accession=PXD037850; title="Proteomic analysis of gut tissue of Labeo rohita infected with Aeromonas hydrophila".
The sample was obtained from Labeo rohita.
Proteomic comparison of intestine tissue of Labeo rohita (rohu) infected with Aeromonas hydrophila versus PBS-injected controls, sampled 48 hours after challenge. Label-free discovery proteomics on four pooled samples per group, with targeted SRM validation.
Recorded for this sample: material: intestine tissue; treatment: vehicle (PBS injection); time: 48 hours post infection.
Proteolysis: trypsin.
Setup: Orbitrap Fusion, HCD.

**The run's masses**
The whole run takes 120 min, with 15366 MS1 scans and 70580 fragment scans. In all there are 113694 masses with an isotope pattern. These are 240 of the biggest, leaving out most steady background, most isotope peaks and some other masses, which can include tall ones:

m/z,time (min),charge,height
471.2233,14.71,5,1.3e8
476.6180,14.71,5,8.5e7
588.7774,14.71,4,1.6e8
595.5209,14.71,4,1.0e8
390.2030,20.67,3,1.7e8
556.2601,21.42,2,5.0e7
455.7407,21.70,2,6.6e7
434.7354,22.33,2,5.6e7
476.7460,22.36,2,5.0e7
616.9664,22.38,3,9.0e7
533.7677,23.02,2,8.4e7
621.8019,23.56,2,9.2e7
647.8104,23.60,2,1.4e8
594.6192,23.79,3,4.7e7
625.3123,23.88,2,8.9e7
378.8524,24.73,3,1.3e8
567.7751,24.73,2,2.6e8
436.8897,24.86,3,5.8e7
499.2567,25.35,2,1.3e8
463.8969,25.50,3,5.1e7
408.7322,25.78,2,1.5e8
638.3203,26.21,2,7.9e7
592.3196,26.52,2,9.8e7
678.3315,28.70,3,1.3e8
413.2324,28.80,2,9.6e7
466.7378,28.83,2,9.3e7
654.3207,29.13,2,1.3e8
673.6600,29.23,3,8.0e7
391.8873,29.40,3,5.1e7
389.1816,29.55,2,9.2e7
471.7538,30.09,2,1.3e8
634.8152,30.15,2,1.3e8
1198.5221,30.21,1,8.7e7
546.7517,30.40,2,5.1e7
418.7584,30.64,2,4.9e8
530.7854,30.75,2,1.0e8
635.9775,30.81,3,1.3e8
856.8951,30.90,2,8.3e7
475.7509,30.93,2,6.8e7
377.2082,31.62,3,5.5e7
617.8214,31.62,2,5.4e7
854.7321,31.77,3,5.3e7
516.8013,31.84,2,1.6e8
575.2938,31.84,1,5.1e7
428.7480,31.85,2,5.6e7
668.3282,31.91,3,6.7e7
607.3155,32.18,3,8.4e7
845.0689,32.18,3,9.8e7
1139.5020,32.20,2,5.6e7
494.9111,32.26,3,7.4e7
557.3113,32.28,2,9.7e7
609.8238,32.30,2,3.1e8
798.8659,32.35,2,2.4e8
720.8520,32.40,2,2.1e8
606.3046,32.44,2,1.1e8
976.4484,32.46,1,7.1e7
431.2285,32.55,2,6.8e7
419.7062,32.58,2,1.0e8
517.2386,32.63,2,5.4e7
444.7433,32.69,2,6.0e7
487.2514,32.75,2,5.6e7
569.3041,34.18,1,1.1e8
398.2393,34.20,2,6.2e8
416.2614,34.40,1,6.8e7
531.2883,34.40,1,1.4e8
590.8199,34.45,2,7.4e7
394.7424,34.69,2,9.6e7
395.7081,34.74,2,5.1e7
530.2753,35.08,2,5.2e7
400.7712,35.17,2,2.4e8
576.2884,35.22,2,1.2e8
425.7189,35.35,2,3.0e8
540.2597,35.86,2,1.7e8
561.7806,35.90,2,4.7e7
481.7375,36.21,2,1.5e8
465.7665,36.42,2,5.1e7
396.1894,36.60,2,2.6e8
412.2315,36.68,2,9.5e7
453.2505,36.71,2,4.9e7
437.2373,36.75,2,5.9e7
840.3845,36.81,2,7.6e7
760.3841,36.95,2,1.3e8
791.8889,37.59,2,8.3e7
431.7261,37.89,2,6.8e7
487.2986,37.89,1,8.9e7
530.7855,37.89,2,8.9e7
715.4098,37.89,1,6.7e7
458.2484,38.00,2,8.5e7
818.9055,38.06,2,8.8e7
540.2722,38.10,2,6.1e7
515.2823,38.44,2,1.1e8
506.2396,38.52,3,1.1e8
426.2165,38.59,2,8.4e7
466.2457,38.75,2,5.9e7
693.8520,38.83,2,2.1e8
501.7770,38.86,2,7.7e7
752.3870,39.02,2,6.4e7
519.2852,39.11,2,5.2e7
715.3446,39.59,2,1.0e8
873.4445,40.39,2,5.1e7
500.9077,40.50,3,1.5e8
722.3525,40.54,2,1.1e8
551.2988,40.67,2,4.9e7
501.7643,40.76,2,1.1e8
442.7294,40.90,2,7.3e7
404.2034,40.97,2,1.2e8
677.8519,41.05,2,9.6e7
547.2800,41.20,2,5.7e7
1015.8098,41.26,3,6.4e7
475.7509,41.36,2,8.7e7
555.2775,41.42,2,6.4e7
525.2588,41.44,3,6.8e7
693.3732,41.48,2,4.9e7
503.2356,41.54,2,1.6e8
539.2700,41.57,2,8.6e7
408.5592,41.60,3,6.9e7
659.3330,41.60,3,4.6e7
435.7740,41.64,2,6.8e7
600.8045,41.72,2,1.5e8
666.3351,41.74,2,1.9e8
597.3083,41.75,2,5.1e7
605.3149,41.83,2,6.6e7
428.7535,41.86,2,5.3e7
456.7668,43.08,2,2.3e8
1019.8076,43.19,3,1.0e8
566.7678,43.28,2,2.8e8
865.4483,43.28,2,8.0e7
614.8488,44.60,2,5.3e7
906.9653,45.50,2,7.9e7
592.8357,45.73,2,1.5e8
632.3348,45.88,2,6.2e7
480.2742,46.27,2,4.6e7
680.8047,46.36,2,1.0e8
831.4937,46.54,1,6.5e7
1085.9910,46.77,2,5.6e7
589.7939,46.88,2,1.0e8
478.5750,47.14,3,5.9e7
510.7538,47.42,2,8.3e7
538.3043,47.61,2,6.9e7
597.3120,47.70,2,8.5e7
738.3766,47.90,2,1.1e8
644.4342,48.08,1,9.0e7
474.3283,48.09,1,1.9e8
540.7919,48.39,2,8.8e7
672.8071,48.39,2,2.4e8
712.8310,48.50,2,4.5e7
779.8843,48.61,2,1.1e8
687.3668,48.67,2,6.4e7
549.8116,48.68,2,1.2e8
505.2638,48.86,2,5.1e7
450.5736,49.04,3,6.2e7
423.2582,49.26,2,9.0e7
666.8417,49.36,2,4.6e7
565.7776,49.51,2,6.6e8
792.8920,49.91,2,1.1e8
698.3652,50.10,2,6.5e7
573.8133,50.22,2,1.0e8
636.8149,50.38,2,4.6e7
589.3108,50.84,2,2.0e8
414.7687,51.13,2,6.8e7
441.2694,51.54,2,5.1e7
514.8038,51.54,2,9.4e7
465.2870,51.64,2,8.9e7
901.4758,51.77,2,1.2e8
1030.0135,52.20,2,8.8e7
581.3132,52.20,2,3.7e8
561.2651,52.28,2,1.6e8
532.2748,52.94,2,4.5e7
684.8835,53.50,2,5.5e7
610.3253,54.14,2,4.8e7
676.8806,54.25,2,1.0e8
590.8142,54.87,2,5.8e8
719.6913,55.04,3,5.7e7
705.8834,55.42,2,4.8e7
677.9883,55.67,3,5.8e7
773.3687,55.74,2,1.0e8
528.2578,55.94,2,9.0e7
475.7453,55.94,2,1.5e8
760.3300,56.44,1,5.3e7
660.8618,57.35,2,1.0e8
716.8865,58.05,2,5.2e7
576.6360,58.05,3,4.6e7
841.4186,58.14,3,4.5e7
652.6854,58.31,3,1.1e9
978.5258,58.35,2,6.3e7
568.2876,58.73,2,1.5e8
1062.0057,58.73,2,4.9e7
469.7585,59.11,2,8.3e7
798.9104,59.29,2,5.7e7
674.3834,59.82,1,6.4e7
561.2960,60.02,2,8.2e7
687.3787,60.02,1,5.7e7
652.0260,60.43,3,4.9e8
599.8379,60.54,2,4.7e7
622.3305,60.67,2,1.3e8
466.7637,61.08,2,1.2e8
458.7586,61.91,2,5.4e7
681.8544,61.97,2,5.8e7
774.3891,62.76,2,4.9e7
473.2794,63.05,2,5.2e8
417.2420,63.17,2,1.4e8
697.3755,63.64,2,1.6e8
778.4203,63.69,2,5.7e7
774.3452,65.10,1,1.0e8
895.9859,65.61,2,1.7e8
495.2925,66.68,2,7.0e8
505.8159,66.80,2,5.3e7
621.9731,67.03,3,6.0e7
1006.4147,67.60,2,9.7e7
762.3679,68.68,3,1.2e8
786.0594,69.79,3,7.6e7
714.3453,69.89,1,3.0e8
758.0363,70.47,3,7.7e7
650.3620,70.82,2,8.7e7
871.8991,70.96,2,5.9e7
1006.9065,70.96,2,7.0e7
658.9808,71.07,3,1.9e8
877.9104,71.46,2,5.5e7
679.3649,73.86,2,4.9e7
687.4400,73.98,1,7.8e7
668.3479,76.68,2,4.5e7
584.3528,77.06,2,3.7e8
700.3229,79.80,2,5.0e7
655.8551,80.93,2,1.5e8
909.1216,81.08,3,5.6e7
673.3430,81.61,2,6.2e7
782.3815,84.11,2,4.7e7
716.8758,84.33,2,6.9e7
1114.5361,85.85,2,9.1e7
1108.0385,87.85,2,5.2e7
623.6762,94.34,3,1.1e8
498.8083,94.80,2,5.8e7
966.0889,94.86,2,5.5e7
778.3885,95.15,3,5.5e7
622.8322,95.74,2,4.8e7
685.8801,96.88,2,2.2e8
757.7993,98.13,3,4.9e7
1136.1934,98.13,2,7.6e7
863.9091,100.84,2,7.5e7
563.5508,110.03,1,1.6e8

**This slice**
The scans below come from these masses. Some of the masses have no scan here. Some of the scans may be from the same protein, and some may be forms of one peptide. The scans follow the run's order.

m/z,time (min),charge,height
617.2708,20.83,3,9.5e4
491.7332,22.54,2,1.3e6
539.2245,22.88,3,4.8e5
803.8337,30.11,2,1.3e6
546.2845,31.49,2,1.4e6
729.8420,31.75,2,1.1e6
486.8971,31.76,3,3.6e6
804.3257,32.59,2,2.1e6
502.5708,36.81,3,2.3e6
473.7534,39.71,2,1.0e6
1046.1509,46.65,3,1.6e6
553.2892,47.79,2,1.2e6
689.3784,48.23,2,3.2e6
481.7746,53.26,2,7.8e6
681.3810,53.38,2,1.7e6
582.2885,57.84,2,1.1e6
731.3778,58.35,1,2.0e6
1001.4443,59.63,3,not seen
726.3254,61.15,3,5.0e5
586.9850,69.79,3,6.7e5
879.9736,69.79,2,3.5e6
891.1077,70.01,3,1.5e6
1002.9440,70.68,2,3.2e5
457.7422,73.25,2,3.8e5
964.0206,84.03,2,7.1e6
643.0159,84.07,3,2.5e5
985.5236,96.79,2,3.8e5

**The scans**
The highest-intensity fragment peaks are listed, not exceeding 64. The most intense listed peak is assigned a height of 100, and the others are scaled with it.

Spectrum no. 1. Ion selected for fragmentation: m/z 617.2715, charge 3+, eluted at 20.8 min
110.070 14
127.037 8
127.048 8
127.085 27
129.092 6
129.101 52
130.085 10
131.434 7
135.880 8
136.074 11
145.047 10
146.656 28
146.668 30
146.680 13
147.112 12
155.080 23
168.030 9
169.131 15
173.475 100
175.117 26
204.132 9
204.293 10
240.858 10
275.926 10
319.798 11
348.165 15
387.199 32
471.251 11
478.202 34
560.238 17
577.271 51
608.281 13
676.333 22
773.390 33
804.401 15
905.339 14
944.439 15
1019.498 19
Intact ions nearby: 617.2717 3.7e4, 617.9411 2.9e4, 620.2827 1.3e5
Leading candidate: GGKDSC[Carbamidomethyl]QGDGGGPVVC[Carbamidomethyl]NGK as its M+1 isotope
Match confidence: fairly high
Close rivals: -
Source protein: a variant or close relative of trypsin (ROHU_021652, A0A498N0A5)
Peak annotations: 129.101 y1-H2O | 577.271 y5 | 478.202 y4 | 773.390 y7 | 387.199 y7++ | 676.333 y6 | 905.339 b9 | 147.112 y1 | 130.085 y1-NH3 | 204.132 y2

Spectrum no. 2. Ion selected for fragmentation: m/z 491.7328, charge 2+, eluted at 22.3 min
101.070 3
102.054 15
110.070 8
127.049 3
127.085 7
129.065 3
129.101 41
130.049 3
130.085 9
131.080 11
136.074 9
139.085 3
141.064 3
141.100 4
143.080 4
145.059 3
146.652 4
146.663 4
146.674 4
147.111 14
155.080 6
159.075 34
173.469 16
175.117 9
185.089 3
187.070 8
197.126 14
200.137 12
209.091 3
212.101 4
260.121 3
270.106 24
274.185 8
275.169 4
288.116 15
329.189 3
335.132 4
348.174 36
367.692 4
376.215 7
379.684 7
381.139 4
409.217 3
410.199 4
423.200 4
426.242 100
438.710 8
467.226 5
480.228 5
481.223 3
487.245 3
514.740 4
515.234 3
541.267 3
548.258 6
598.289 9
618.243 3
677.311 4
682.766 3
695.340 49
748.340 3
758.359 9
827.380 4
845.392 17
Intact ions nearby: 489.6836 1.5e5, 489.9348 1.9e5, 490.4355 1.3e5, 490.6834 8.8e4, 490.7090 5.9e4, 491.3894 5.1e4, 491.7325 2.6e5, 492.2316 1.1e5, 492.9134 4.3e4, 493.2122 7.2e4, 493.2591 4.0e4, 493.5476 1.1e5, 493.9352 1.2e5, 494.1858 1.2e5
Leading candidate: TGEPGDPGPR
Match confidence: high
Close rivals: -
Source protein: Collagen alpha-1(IV) chain (ROHU_029124, A0A498M7H1)
Peak annotations: 426.242 y4 | 695.340 y7 | 348.174 y7++ | 159.075 b2 | 270.106 b3-H2O | 102.054 Imm-E | 288.116 b3 | 131.080 a2 | 598.289 y6 | 175.117 y1 | 187.070 int GE | 127.085 int PG-CO | 155.080 int PG | 260.121 a3 | 409.217 y4-NH3 | 141.064 b2-H2O | 329.189 y3 | 541.267 y5

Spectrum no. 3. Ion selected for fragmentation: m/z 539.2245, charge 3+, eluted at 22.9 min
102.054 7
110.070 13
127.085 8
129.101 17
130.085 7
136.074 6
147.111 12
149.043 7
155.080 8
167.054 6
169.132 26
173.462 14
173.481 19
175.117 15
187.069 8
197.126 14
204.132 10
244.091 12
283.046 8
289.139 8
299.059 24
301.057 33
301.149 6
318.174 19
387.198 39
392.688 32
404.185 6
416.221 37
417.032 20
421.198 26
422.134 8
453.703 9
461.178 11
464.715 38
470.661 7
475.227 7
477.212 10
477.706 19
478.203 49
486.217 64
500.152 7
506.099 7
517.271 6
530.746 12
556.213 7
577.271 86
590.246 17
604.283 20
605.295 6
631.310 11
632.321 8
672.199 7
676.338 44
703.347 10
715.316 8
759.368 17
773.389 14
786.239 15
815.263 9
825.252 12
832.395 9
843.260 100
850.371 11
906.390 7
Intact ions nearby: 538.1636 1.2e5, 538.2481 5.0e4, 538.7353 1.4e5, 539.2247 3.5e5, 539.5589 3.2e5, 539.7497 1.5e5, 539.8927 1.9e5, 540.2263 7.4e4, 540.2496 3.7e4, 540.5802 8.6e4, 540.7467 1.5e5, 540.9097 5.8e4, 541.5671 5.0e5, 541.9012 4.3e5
Leading candidate: DSC[Carbamidomethyl]HGDGGGPVVC[Carbamidomethyl]NGK
Match confidence: high
Close rivals: -
Source protein: trypsin (ROHU_021652, A0A498N0A5)
Peak annotations: 843.260 b9 | 577.271 y5 | 478.203 y4 | 676.338 y6 | 387.198 y7++ | 169.132 int PV-CO | 318.174 y3 | 129.101 y1-H2O | 786.239 b8 | 197.126 int PV | 773.389 y7 | 110.070 Imm-H | 147.111 y1 | 825.252 b9-H2O | 461.178 y4-NH3 | 204.132 y2 | 815.263 a9 | 155.080 int GP | 289.139 y5++ | 127.085 int GP-CO | 422.134 b9++ | 672.199 b6 | 500.152 b4 | 130.085 y1-NH3 | 470.661 b10++ | 301.149 y3-NH3

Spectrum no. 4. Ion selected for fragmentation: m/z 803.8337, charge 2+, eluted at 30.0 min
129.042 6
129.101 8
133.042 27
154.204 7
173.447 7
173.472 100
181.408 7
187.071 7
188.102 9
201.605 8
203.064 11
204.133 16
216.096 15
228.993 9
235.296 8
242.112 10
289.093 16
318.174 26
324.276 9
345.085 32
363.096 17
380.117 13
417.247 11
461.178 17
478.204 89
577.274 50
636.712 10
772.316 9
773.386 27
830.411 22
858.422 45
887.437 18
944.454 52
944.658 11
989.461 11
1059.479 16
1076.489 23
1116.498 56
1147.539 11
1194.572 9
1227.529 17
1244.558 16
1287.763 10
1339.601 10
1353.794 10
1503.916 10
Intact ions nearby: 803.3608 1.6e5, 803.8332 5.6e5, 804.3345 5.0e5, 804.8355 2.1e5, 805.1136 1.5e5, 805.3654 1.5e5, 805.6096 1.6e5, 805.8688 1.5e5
Leading candidate: DSC[Carbamidomethyl]QGDGGGPVVC[Carbamidomethyl]NGK
Match confidence: high
Close rivals: -
Source protein: a variant or close relative of trypsin (ROHU_021652, A0A498N0A5)
Peak annotations: 478.204 y4 | 1116.498 y12 | 944.454 y10 | 577.274 y5 | 345.085 b3-H2O | 773.386 y7 | 133.042 Imm-C(cam) | 318.174 y3 | 830.411 y8 | 887.437 y9 | 461.178 y4-NH3 | 1227.529 y13-NH3 | 363.096 b3 | 289.093 int C[Carbamidomethyl]Q | 1244.558 y13 | 1059.479 y11 | 204.133 y2 | 203.064 b2 | 129.101 y1-H2O

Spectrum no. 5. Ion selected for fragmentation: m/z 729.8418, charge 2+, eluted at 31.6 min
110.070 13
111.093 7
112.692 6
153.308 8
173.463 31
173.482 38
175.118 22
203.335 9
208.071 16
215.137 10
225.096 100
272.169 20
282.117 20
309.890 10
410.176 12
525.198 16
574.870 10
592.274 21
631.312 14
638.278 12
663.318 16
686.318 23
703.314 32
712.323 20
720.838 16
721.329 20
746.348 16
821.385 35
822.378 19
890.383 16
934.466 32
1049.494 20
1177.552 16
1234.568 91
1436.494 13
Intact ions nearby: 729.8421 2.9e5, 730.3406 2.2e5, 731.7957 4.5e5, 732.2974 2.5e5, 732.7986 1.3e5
Leading candidate: SHGQDLGTAGSC[Carbamidomethyl]LR
Match confidence: high
Close rivals: -
Source protein: Collagen alpha-1(IV) chain (ROHU_029124, A0A498M7H1)
Peak annotations: 225.096 b2 | 1234.568 y12 | 821.385 y8 | 934.466 y9 | 686.318 y13++ | 175.118 y1 | 592.274 y5 | 1049.494 y10 | 721.329 prec-NH3++ | 282.117 b3 | 1177.552 y11 | 663.318 y6 | 746.348 y7-H2O | 525.198 b5 | 110.070 Imm-H | 410.176 b4 | 638.278 b6

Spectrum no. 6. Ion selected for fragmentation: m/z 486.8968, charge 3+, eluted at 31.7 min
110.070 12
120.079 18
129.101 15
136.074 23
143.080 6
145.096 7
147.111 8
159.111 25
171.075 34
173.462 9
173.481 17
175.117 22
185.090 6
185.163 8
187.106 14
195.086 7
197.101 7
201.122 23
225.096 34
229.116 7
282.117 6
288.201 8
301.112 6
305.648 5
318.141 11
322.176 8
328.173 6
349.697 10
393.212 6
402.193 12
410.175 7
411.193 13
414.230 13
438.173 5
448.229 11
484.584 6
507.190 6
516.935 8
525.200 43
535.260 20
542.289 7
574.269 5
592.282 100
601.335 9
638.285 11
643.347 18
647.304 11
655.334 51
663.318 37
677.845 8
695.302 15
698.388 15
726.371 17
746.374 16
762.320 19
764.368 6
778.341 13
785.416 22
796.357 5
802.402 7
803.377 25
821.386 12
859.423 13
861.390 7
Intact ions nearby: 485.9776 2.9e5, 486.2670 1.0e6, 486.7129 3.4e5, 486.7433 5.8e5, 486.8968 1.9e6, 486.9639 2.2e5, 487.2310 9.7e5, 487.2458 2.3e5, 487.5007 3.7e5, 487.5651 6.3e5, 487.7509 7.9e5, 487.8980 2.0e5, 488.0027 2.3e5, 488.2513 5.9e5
Same neutral mass as scan 5, at another charge and at about the same time. Recurring here: that scan's b3, b4, b5, b6, y1, y5, y6 and y8.
Leading candidate: SHGQDLGTAGSC[Carbamidomethyl]LR
Match confidence: high
Close rivals: -
Source protein: Collagen alpha-1(IV) chain (ROHU_029124, A0A498M7H1)
Peak annotations: 592.282 y5 | 525.200 b5 | 663.318 y6 | 225.096 b2 | 803.377 y8-H2O | 201.122 int DL-CO | 175.117 y1 | 535.260 y4 | 695.302 b7 | 778.341 b8-H2O | 411.193 y8++ | 402.193 y8-H2O++ | 110.070 Imm-H | 821.386 y8 | 448.229 y3 | 638.285 b6 | 288.201 y2 | 229.116 int DL | 410.175 b4 | 197.101 a2 | 195.086 int HG | 282.117 b3 | 301.112 int GQD | 764.368 y7 | 507.190 b5-H2O | 796.357 b8 | 574.269 y5-H2O

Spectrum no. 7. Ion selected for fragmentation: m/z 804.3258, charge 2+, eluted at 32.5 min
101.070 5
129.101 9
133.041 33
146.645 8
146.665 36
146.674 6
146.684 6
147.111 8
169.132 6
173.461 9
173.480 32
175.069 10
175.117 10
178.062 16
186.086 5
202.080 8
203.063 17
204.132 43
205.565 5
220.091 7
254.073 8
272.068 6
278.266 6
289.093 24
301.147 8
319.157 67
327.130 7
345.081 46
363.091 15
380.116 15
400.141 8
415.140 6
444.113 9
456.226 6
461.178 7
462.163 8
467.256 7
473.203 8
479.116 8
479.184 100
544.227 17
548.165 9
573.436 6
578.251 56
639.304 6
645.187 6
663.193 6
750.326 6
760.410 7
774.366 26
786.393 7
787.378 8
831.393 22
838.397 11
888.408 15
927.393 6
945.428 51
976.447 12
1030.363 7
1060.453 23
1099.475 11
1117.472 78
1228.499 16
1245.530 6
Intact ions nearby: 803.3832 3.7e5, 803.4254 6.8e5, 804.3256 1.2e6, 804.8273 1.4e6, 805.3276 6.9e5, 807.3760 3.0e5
Against scan 4, this peptide measures about 0.98 Da heavier. Shared peaks include that scan's b2, b3 and y2. Moved by the same mass: that scan's y3 to 319.157, y4 to 479.184, y5 to 578.251, y7 to 774.366, y8 to 831.393.
Leading candidate: DSC[Carbamidomethyl]QGDGGGPVVC[Carbamidomethyl]N[Deamidated]GK
Match confidence: high
Close rivals: -
Source protein: a variant or close relative of trypsin (ROHU_021652, A0A498N0A5)
Peak annotations: 479.184 y4 | 1117.472 y12 | 319.157 y3 | 578.251 y5 | 945.428 y10 | 345.081 b3-H2O | 204.132 y2 | 133.041 Imm-C(cam) | 774.366 y7 | 289.093 int C[Carbamidomethyl]Q | 1060.453 y11 | 831.393 y8 | 203.063 b2 | 1228.499 y13-NH3 | 363.091 b3 | 888.408 y9 | 1099.475 y12-H2O | 175.069 a2 | 548.165 b5 | 129.101 y1-H2O | 301.147 y3-H2O | 462.163 y4-NH3 | 147.111 y1 | 1030.363 b11 | 1245.530 y13 | 663.193 b6 | 645.187 b6-H2O | 186.086 int QG | 101.070 Imm-Q

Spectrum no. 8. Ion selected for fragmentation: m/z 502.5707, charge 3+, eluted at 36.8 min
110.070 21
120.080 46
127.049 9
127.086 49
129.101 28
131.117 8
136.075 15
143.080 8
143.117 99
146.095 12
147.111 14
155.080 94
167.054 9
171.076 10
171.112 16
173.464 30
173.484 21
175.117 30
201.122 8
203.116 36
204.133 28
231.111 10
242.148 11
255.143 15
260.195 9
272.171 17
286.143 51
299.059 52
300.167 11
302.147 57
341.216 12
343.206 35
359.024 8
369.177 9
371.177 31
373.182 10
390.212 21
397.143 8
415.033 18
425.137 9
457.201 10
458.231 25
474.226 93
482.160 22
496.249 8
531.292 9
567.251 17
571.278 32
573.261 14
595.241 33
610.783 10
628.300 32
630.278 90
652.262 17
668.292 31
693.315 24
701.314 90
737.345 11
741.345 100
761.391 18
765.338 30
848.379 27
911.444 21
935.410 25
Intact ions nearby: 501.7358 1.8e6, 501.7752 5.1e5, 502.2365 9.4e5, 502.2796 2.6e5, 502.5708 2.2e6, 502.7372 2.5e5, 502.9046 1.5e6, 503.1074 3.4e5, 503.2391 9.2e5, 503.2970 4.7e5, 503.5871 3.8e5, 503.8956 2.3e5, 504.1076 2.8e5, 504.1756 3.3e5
Leading candidate: GLDGDHGLP[Oxidation]GPP[Oxidation]GER
Match confidence: medium
Close rivals: -
Source protein: Collagen alpha-1(IV) chain (ROHU_029124, A0A498M7H1), if the peptide is right
Peak annotations: 741.345 y7 | 143.117 a2 | 474.226 y4 | 286.143 y5++ | 595.241 b6 | 628.300 y6 | 571.278 y5 | 668.292 y13++ | 371.177 y7++ | 765.338 b8 | 175.117 y1 | 935.410 b10 | 911.444 y9 | 110.070 Imm-H | 567.251 a6 | 652.262 b7 | 171.112 b2 | 573.261 b12++ | 610.783 y12++ | 457.201 y4-NH3 | 425.137 int DGDH

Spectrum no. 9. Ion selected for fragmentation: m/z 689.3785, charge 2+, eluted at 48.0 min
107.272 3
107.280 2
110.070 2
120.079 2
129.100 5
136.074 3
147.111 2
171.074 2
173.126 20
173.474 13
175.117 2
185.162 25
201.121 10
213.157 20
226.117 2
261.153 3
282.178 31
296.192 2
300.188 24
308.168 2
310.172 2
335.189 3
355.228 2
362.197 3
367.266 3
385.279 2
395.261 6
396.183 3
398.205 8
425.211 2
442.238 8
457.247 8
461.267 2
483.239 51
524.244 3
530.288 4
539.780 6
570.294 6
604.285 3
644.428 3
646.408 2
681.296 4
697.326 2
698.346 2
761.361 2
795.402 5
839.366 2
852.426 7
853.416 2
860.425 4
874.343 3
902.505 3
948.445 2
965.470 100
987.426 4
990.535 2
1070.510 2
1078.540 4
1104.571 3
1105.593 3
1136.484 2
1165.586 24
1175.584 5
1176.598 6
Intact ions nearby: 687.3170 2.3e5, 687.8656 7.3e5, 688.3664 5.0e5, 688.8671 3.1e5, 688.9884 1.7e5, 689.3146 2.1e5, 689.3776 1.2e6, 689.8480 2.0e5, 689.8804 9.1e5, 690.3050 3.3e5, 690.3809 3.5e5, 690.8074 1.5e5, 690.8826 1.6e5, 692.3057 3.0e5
Leading candidate: VISLP[Oxidation]GPQGAP[Oxidation]GPR
Match confidence: medium
Close rivals: -
Source protein: Collagen alpha-1(IV) chain (ROHU_029124, A0A498M7H1), if the peptide is right
Peak annotations: 965.470 y10 | 483.239 y10++ | 282.178 b3-H2O | 185.162 a2 | 1165.586 y12 | 300.188 b3 | 173.126 int IS-CO | 213.157 b2 | 201.121 int IS | 442.238 y4 | 398.205 y8++ | 852.426 y9 | 570.294 y6 | 539.780 y11++ | 395.261 b4-H2O | 795.402 y8 | 524.244 int P[Oxidation]GPQGA | 396.183 int P[Oxidation]GPQ | 948.445 y10-NH3 | 171.074 int P[Oxidation]G | 175.117 y1 | 425.211 y4-NH3 | 226.117 int PQ | 698.346 y7

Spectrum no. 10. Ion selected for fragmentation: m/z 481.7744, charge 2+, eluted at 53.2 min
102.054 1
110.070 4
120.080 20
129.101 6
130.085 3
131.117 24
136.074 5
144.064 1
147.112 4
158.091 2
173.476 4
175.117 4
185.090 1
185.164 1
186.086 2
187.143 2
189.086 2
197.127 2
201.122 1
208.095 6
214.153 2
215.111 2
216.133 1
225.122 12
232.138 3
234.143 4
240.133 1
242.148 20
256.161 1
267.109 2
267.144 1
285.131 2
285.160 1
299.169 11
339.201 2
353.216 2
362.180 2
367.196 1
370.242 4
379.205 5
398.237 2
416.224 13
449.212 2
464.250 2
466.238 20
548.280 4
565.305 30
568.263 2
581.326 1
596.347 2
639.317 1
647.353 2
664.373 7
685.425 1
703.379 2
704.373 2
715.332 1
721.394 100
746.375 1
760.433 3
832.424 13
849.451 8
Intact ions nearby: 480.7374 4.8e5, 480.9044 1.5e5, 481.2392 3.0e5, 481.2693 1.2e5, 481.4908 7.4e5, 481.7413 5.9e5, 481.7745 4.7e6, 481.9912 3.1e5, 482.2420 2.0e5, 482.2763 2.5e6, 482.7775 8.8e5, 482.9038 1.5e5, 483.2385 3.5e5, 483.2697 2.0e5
Leading candidate: LQGVVSFGR
Match confidence: high
Close rivals: -
Source protein: trypsin (ROHU_021652, A0A498N0A5)
Peak annotations: 721.394 y7 | 565.305 y5 | 466.238 y4 | 242.148 b2 | 120.080 Imm-F | 416.224 y8-H2O++ | 832.424 y8-NH3 | 225.122 b2-NH3 | 299.169 b3 | 849.451 y8 | 664.373 y6 | 379.205 y3 | 175.117 y1 | 370.242 a4 | 548.280 y5-NH3 | 232.138 y2 | 362.180 y3-NH3 | 449.212 y4-NH3 | 186.086 int QG | 398.237 b4 | 158.091 y1-NH3 | 214.153 a2 | 704.373 y7-NH3 | 647.353 y6-NH3 | 215.111 y2-NH3 | 703.379 y7-H2O | 256.161 int GVV

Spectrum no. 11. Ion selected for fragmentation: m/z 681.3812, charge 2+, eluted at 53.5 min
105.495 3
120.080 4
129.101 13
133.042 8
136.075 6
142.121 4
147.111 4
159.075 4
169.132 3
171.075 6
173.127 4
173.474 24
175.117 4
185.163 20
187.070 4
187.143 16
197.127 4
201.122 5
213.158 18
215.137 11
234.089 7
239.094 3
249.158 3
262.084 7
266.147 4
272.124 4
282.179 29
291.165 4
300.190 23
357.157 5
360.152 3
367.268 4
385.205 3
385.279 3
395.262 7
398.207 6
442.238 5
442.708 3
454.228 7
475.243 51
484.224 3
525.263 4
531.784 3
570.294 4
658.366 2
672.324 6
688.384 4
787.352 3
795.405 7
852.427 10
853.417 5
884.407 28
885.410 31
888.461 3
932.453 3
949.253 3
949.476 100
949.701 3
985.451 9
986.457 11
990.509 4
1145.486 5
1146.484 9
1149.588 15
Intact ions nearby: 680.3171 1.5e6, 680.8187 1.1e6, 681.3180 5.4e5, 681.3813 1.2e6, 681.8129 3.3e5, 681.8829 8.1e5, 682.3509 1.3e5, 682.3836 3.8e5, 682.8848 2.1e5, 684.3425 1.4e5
Leading candidate: VISLPGPQGAP[Oxidation]GPR
Match confidence: medium
Close rivals: -
Source protein: Collagen alpha-1(IV) chain (ROHU_029124, A0A498M7H1), if the peptide is right
Peak annotations: 949.476 y10 | 475.243 y10++ | 282.179 b3-H2O | 300.190 b3 | 185.163 a2 | 213.158 b2 | 1149.588 y12 | 852.427 y9 | 395.262 b4-H2O | 795.405 y8 | 398.207 y8++ | 171.075 int P[Oxidation]G | 442.238 y4 | 201.122 int IS | 173.127 int IS-CO | 570.294 y6 | 175.117 y1 | 932.453 y10-NH3 | 531.784 y11++

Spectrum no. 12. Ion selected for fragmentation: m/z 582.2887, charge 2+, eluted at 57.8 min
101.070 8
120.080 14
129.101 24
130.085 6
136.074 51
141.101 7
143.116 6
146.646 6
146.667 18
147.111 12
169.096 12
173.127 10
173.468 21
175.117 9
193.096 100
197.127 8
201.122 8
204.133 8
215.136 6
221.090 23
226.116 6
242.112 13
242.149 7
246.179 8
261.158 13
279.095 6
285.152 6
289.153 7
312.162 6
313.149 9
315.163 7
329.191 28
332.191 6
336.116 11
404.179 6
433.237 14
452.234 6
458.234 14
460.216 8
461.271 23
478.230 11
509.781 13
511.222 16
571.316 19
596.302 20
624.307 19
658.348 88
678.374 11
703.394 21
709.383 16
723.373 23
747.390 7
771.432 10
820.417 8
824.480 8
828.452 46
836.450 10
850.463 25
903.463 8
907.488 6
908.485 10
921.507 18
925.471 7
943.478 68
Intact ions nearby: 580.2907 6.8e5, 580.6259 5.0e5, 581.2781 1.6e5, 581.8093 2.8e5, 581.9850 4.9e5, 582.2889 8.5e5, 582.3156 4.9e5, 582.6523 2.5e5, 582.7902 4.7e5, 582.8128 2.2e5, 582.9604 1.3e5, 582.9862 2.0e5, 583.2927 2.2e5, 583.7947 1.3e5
Leading candidate: GYDGLSLEGPR
Match confidence: high
Close rivals: -
Source protein: Collagen alpha-1(IV) chain (ROHU_029124, A0A498M7H1)
Peak annotations: 193.096 a2 | 658.348 y6 | 943.478 y9 | 136.074 Imm-Y | 828.452 y8 | 329.191 y3 | 221.090 b2 | 571.316 y5 | 458.234 y4 | 336.116 b3 | 771.432 y7 | 173.127 int LS-CO | 175.117 y1 | 201.122 int LS | 925.471 y9-H2O | 312.162 y3-NH3 | 279.095 int YD
Apparently also in the isolation window: SGPAFGLSAEVK (2+, m/z 581.81): 147.111 y1 | 242.112 b3 | 246.179 y2 | 313.149 b4 | 460.216 b5 | 703.394 y7 | 850.463 y8

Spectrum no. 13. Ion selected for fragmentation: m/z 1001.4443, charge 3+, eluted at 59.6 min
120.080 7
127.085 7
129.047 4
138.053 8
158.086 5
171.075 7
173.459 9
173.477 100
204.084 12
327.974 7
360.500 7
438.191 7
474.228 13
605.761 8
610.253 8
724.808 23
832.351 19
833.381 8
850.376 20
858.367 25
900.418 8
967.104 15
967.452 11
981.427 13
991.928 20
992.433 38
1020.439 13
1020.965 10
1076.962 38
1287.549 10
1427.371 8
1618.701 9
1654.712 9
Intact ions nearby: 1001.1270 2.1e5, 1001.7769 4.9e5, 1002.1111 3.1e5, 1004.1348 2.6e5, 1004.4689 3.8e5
Leading candidate: GP[Oxidation]PGFGTGYP[Oxidation]GPP[Oxidation]GPP[Oxidation]GP[Oxidation]PGAEGETGYP[Oxidation]GER
Match confidence: very low
Close rivals: GP[Oxidation]PGFGTGYP[Oxidation]GP[Oxidation]PGPP[Oxidation]GPP[Oxidation]GAEGETGYP[Oxidation]GER (very low)
The fragments leave the site open.
Source protein: Collagen alpha-1(IV) chain (ROHU_029124, A0A498M7H1), if the peptide is right
Peak annotations under the best match: 1076.962 y22++ | 992.433 a11 | 858.367 y17++ | 724.808 y14++ | 991.928 y20++ | 850.376 b9 | 832.351 b9-H2O | 474.228 y4 | 1020.439 b11 | 981.427 y9 | 1287.549 b14 | 1618.701 y16 | 438.191 int P[Oxidation]GPP[Oxidation]G | 120.080 Imm-F | 171.075 b2

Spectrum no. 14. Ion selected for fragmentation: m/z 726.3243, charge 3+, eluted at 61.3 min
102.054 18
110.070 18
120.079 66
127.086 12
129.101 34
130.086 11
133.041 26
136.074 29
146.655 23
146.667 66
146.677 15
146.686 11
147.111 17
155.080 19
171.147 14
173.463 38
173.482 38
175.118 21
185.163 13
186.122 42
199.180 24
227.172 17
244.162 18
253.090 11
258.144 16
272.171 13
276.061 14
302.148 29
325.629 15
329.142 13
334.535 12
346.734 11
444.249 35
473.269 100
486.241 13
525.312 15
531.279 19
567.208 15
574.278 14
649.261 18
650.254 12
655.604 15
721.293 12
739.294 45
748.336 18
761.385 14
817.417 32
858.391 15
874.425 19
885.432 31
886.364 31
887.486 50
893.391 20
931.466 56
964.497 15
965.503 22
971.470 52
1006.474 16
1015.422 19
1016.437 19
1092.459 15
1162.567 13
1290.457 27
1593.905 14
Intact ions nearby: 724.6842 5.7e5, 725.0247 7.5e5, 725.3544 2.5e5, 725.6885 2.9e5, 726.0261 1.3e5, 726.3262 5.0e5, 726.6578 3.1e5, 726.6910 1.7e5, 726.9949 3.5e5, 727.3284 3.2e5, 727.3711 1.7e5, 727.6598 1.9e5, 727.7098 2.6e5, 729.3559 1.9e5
Leading candidate: HDGQETAFEC[Carbamidomethyl]DPGFIPTQK
Match confidence: fairly high
Close rivals: -
Source protein: Complement factor H-like protein (ROHU_017565, A0A498NFR2)
Peak annotations: 473.269 y4 | 120.079 Imm-F | 887.486 y8 | 739.294 b7 | 444.249 y8++ | 129.101 y1-H2O | 886.364 b8 | 302.148 int PGF | 1290.457 b11 | 133.041 Imm-C(cam) | 1015.422 b9 | 102.054 Imm-E | 110.070 Imm-H | 147.111 y1 | 258.144 y2-NH3 | 567.208 b5 | 325.629 b6-H2O++ | 1162.567 y10 | 721.293 b7-H2O | 650.254 b6-H2O | 253.090 b2 | 130.086 y1-NH3

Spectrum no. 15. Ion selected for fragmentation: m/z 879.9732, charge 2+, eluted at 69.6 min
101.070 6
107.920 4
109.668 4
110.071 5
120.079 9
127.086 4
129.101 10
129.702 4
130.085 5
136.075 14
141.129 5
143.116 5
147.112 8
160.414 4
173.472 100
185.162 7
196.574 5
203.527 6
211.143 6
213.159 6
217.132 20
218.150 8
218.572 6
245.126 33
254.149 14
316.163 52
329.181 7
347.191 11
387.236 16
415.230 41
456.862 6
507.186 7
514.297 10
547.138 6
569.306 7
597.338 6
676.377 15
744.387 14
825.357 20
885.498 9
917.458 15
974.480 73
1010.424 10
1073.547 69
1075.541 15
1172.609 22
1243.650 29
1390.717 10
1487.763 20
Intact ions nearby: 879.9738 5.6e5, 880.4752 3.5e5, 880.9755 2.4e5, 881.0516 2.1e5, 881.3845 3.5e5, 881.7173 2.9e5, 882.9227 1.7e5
Leading candidate: ASIPFAVVGSNQQIEAK
Match confidence: high
Close rivals: -
Source protein: Septin (H4Q32_004003, A0ABQ8MXE3)
Peak annotations: 974.480 y9 | 1073.547 y10 | 316.163 int PFA | 415.230 int PFAV | 245.126 int PF | 1243.650 y12 | 1172.609 y11 | 1487.763 y14 | 217.132 int PF-CO | 917.458 y8 | 254.149 b3-H2O | 744.387 y14++ | 347.191 y3 | 129.101 y1-H2O | 514.297 int PFAVV | 1390.717 y13 | 120.079 Imm-F | 147.112 y1 | 218.150 y2 | 569.306 b6-H2O | 329.181 y3-H2O | 211.143 int IP | 101.070 Imm-Q | 130.085 y1-NH3

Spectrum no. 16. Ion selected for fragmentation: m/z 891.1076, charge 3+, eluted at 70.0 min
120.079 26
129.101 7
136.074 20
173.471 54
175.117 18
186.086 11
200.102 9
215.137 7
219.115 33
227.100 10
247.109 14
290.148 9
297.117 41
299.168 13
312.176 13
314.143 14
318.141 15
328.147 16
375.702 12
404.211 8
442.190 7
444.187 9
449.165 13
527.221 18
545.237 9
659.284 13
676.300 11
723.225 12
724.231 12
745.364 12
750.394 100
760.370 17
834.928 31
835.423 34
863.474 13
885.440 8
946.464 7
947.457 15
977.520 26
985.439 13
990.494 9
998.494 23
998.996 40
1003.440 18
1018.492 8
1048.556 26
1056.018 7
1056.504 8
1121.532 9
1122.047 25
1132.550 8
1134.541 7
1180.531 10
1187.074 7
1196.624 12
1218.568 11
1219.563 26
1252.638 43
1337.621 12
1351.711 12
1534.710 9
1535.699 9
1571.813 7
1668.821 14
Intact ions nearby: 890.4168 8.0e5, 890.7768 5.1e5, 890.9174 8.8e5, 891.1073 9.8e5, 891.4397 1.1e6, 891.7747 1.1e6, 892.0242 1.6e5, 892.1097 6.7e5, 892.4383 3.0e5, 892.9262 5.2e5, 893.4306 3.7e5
Leading candidate: QGQFTNPETPGYVGFANLPNQVHR
Match confidence: high
Close rivals: -
Source protein: Septin (H4Q32_004003, A0ABQ8MXE3)
Peak annotations: 750.394 y6 | 1252.638 y11 | 297.117 b3-NH3 | 998.996 y18++ M+1 | 835.423 y15++ M+1 | 834.928 y15++ | 1048.556 y9 | 120.079 Imm-F | 977.520 y8 | 998.494 y18++ | 136.074 Imm-Y | 1003.440 b9 | 175.117 y1 | 328.147 int PET | 318.141 int PGY | 314.143 b3 | 312.176 y2 | 863.474 y7 | 299.168 int ANL | 1351.711 y12 | 375.702 y6++ | 676.300 b6 | 186.086 b2 | 227.100 int PE | 545.237 b5-NH3 | 444.187 b4-NH3 | 442.190 int TNPE

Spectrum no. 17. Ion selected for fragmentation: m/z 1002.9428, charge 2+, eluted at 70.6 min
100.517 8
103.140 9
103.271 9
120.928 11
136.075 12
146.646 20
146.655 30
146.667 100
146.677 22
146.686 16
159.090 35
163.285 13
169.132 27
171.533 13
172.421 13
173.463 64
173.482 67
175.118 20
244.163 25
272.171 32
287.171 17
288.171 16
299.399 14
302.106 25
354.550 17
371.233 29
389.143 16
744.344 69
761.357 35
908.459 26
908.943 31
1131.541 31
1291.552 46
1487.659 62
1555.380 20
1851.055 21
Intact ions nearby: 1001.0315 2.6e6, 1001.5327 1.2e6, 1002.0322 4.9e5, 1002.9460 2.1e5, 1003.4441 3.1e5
Leading candidate: WDSEPVC[Carbamidomethyl]QEITC[Carbamidomethyl]EVPR
Match confidence: high
Close rivals: -
Source protein: Complement factor H-like protein (ROHU_017565, A0A498NFR2)
Peak annotations: 744.344 y12++ | 1291.552 y10 | 761.357 y6 | 159.090 Imm-W | 272.171 y2 | 1131.541 y9 | 371.233 y3 | 302.106 b2 | 175.118 y1 | 389.143 b3

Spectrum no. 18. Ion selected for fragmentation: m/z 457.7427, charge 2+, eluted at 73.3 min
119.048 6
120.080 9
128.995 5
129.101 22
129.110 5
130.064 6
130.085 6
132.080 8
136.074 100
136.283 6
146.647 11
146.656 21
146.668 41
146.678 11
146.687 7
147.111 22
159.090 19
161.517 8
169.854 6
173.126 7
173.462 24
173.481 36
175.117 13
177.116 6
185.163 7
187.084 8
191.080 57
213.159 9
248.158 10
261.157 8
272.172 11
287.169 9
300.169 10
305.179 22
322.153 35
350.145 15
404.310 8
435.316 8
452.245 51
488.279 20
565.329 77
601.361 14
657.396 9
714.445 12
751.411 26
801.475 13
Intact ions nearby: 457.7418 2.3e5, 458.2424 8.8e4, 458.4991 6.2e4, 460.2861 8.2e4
Leading candidate: YWIFGTK
Match confidence: high
Close rivals: -
Source protein: Complement factor H-like protein (ROHU_017565, A0A498NFR2)
Peak annotations: 136.074 Imm-Y | 565.329 y5 | 452.245 y4 | 322.153 a2 | 751.411 y6 | 147.111 y1 | 129.101 y1-H2O | 305.179 y3 | 159.090 Imm-W | 350.145 b2 | 272.172 int WI-CO | 300.169 int WI | 248.158 y2 | 287.169 y3-H2O | 120.080 Imm-F | 261.157 int IF | 130.085 y1-NH3

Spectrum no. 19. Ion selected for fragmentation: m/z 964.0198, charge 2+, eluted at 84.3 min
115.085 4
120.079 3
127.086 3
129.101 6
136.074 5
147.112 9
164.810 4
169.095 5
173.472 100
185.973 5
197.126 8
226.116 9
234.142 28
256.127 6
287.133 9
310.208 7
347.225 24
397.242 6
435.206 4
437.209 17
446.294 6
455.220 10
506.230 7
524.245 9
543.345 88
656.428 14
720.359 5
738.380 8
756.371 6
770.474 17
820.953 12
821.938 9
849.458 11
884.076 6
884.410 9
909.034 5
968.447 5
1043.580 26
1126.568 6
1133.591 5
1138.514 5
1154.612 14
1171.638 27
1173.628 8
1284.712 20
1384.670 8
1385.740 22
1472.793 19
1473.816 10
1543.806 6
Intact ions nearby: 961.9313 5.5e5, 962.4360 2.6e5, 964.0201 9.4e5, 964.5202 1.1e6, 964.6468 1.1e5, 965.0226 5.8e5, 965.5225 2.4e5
Leading candidate: TGAGPASTLQC[Carbamidomethyl]LNLPVLSK
Match confidence: high
Close rivals: -
Source protein: trypsin (ROHU_021652, A0A498N0A5)
Peak annotations: 543.345 y5 | 234.142 y2 | 1171.638 y10 | 1043.580 y9 | 347.225 y3 | 1284.712 y11 | 1472.793 y13 | 437.209 b6-H2O | 770.474 y7 | 656.428 y6 | 1154.612 y10-NH3 | 820.953 y15++ | 849.458 y16++ | 455.220 b6 | 287.133 b4 | 524.245 b7-H2O | 147.112 y1 | 226.116 int AGP | 738.380 b9-H2O | 1384.670 b14 | 197.126 int PV | 310.208 int LPV | 397.242 int PVLS | 446.294 y4 | 129.101 y1-H2O | 256.127 int PAS | 169.095 int PA

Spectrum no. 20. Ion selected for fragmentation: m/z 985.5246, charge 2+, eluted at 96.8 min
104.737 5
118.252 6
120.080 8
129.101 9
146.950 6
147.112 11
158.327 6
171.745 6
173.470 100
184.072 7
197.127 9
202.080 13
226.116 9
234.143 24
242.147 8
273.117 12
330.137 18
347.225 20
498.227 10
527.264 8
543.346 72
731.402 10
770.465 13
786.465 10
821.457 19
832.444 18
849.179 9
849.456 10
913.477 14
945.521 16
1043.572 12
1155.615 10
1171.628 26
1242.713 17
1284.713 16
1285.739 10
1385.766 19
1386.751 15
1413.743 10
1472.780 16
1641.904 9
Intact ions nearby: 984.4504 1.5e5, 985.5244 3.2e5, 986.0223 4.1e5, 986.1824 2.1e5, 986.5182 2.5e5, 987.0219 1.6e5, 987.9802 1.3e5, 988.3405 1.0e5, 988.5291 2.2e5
Against scan 19, the neutral mass is about 43.01 Da heavier. The peaks in common include scan 19's y3, y5, y7, y9, y10, y11, y13 and y16++. Shifted by that mass: scan 19's b4 to 330.137, b6 to 498.227.
Leading candidate: [Carbamyl]-TGAGPASTLQC[Carbamidomethyl]LNLPVLSK
Match confidence: medium
Close rivals: -
Source protein: trypsin (ROHU_021652, A0A498N0A5), if the peptide is right
Peak annotations: 543.346 y5 | 1171.628 y10 | 234.143 y2 | 347.225 y3 | 1385.766 y12 | 330.137 b4 | 1472.780 y13 | 1284.713 y11 | 913.477 y18++ | 770.465 y7 | 202.080 b2 | 1043.572 y9 | 273.117 b3 | 147.112 y1 | 849.456 y16++ | 498.227 b6 | 129.101 y1-H2O | 226.116 int AGP | 197.127 int PV | 242.147 int LQ | 184.072 b2-H2O

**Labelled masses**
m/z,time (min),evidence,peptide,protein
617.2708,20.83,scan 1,GGKDSC[Carbamidomethyl]QGDGGGPVVC[Carbamidomethyl]NGK as its M+1 isotope,a variant or close relative of trypsin (A0A498N0A5)
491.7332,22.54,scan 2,TGEPGDPGPR,Collagen alpha-1(IV) chain (A0A498M7H1)
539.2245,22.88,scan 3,DSC[Carbamidomethyl]HGDGGGPVVC[Carbamidomethyl]NGK,trypsin (A0A498N0A5)
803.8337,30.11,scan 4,DSC[Carbamidomethyl]QGDGGGPVVC[Carbamidomethyl]NGK,a variant or close relative of trypsin (A0A498N0A5)
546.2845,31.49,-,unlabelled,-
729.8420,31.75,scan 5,SHGQDLGTAGSC[Carbamidomethyl]LR,Collagen alpha-1(IV) chain (A0A498M7H1)
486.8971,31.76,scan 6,SHGQDLGTAGSC[Carbamidomethyl]LR,Collagen alpha-1(IV) chain (A0A498M7H1)
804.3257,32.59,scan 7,DSC[Carbamidomethyl]QGDGGGPVVC[Carbamidomethyl]N[Deamidated]GK,a variant or close relative of trypsin (A0A498N0A5)
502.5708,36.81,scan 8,GLDGDHGLP[Oxidation]GPP[Oxidation]GER (uncertain),"Collagen alpha-1(IV) chain (A0A498M7H1), if the peptide is right"
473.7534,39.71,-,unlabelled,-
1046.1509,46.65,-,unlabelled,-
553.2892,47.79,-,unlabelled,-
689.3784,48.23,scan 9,VISLP[Oxidation]GPQGAP[Oxidation]GPR (uncertain),"Collagen alpha-1(IV) chain (A0A498M7H1), if the peptide is right"
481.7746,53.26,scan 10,LQGVVSFGR,trypsin (A0A498N0A5)
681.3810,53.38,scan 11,VISLPGPQGAP[Oxidation]GPR (uncertain),"Collagen alpha-1(IV) chain (A0A498M7H1), if the peptide is right"
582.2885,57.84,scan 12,GYDGLSLEGPR,Collagen alpha-1(IV) chain (A0A498M7H1)
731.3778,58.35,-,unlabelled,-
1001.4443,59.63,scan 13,GP[Oxidation]PGFGTGYP[Oxidation]GPP[Oxidation]GPP[Oxidation]GP[Oxidation]PGAEGETGYP[Oxidation]GER (only a guess),"Collagen alpha-1(IV) chain (A0A498M7H1), if the peptide is right"
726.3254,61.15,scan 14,HDGQETAFEC[Carbamidomethyl]DPGFIPTQK,Complement factor H-like protein (A0A498NFR2)
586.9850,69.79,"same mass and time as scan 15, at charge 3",ASIPFAVVGSNQQIEAK,Septin (A0ABQ8MXE3)
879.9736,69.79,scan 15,ASIPFAVVGSNQQIEAK,Septin (A0ABQ8MXE3)
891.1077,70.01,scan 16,QGQFTNPETPGYVGFANLPNQVHR,Septin (A0ABQ8MXE3)
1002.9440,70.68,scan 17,WDSEPVC[Carbamidomethyl]QEITC[Carbamidomethyl]EVPR,Complement factor H-like protein (A0A498NFR2)
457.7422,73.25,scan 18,YWIFGTK,Complement factor H-like protein (A0A498NFR2)
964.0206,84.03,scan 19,TGAGPASTLQC[Carbamidomethyl]LNLPVLSK,trypsin (A0A498N0A5)
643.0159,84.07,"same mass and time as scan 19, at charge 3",TGAGPASTLQC[Carbamidomethyl]LNLPVLSK,trypsin (A0A498N0A5)
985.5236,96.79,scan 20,[Carbamyl]-TGAGPASTLQC[Carbamidomethyl]LNLPVLSK (uncertain),"trypsin (A0A498N0A5), if the peptide is right"

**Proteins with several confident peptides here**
- Scans 1, 3, 4, 7, 10 and 19: 5 peptides of trypsin (ROHU_021652, A0A498N0A5) or of its close relatives. Scan 20 may belong here too.
- Scans 2, 5, 6 and 12: 3 peptides of Collagen alpha-1(IV) chain (ROHU_029124, A0A498M7H1). These scans cover residues 348-358, 942-951 and 1417-1430 of its 1683 residues. Scans 8, 9, 11 and 13 may belong here too.
- Scans 14, 17 and 18: 3 peptides of Complement factor H-like protein (ROHU_017565, A0A498NFR2). These scans cover residues 173-179, 193-208 and 515-533 of its 592 residues.
- Scans 15 and 16: 2 peptides of Septin (H4Q32_004003, A0ABQ8MXE3). These scans cover residues 27-50 and 250-266 of its 441 residues.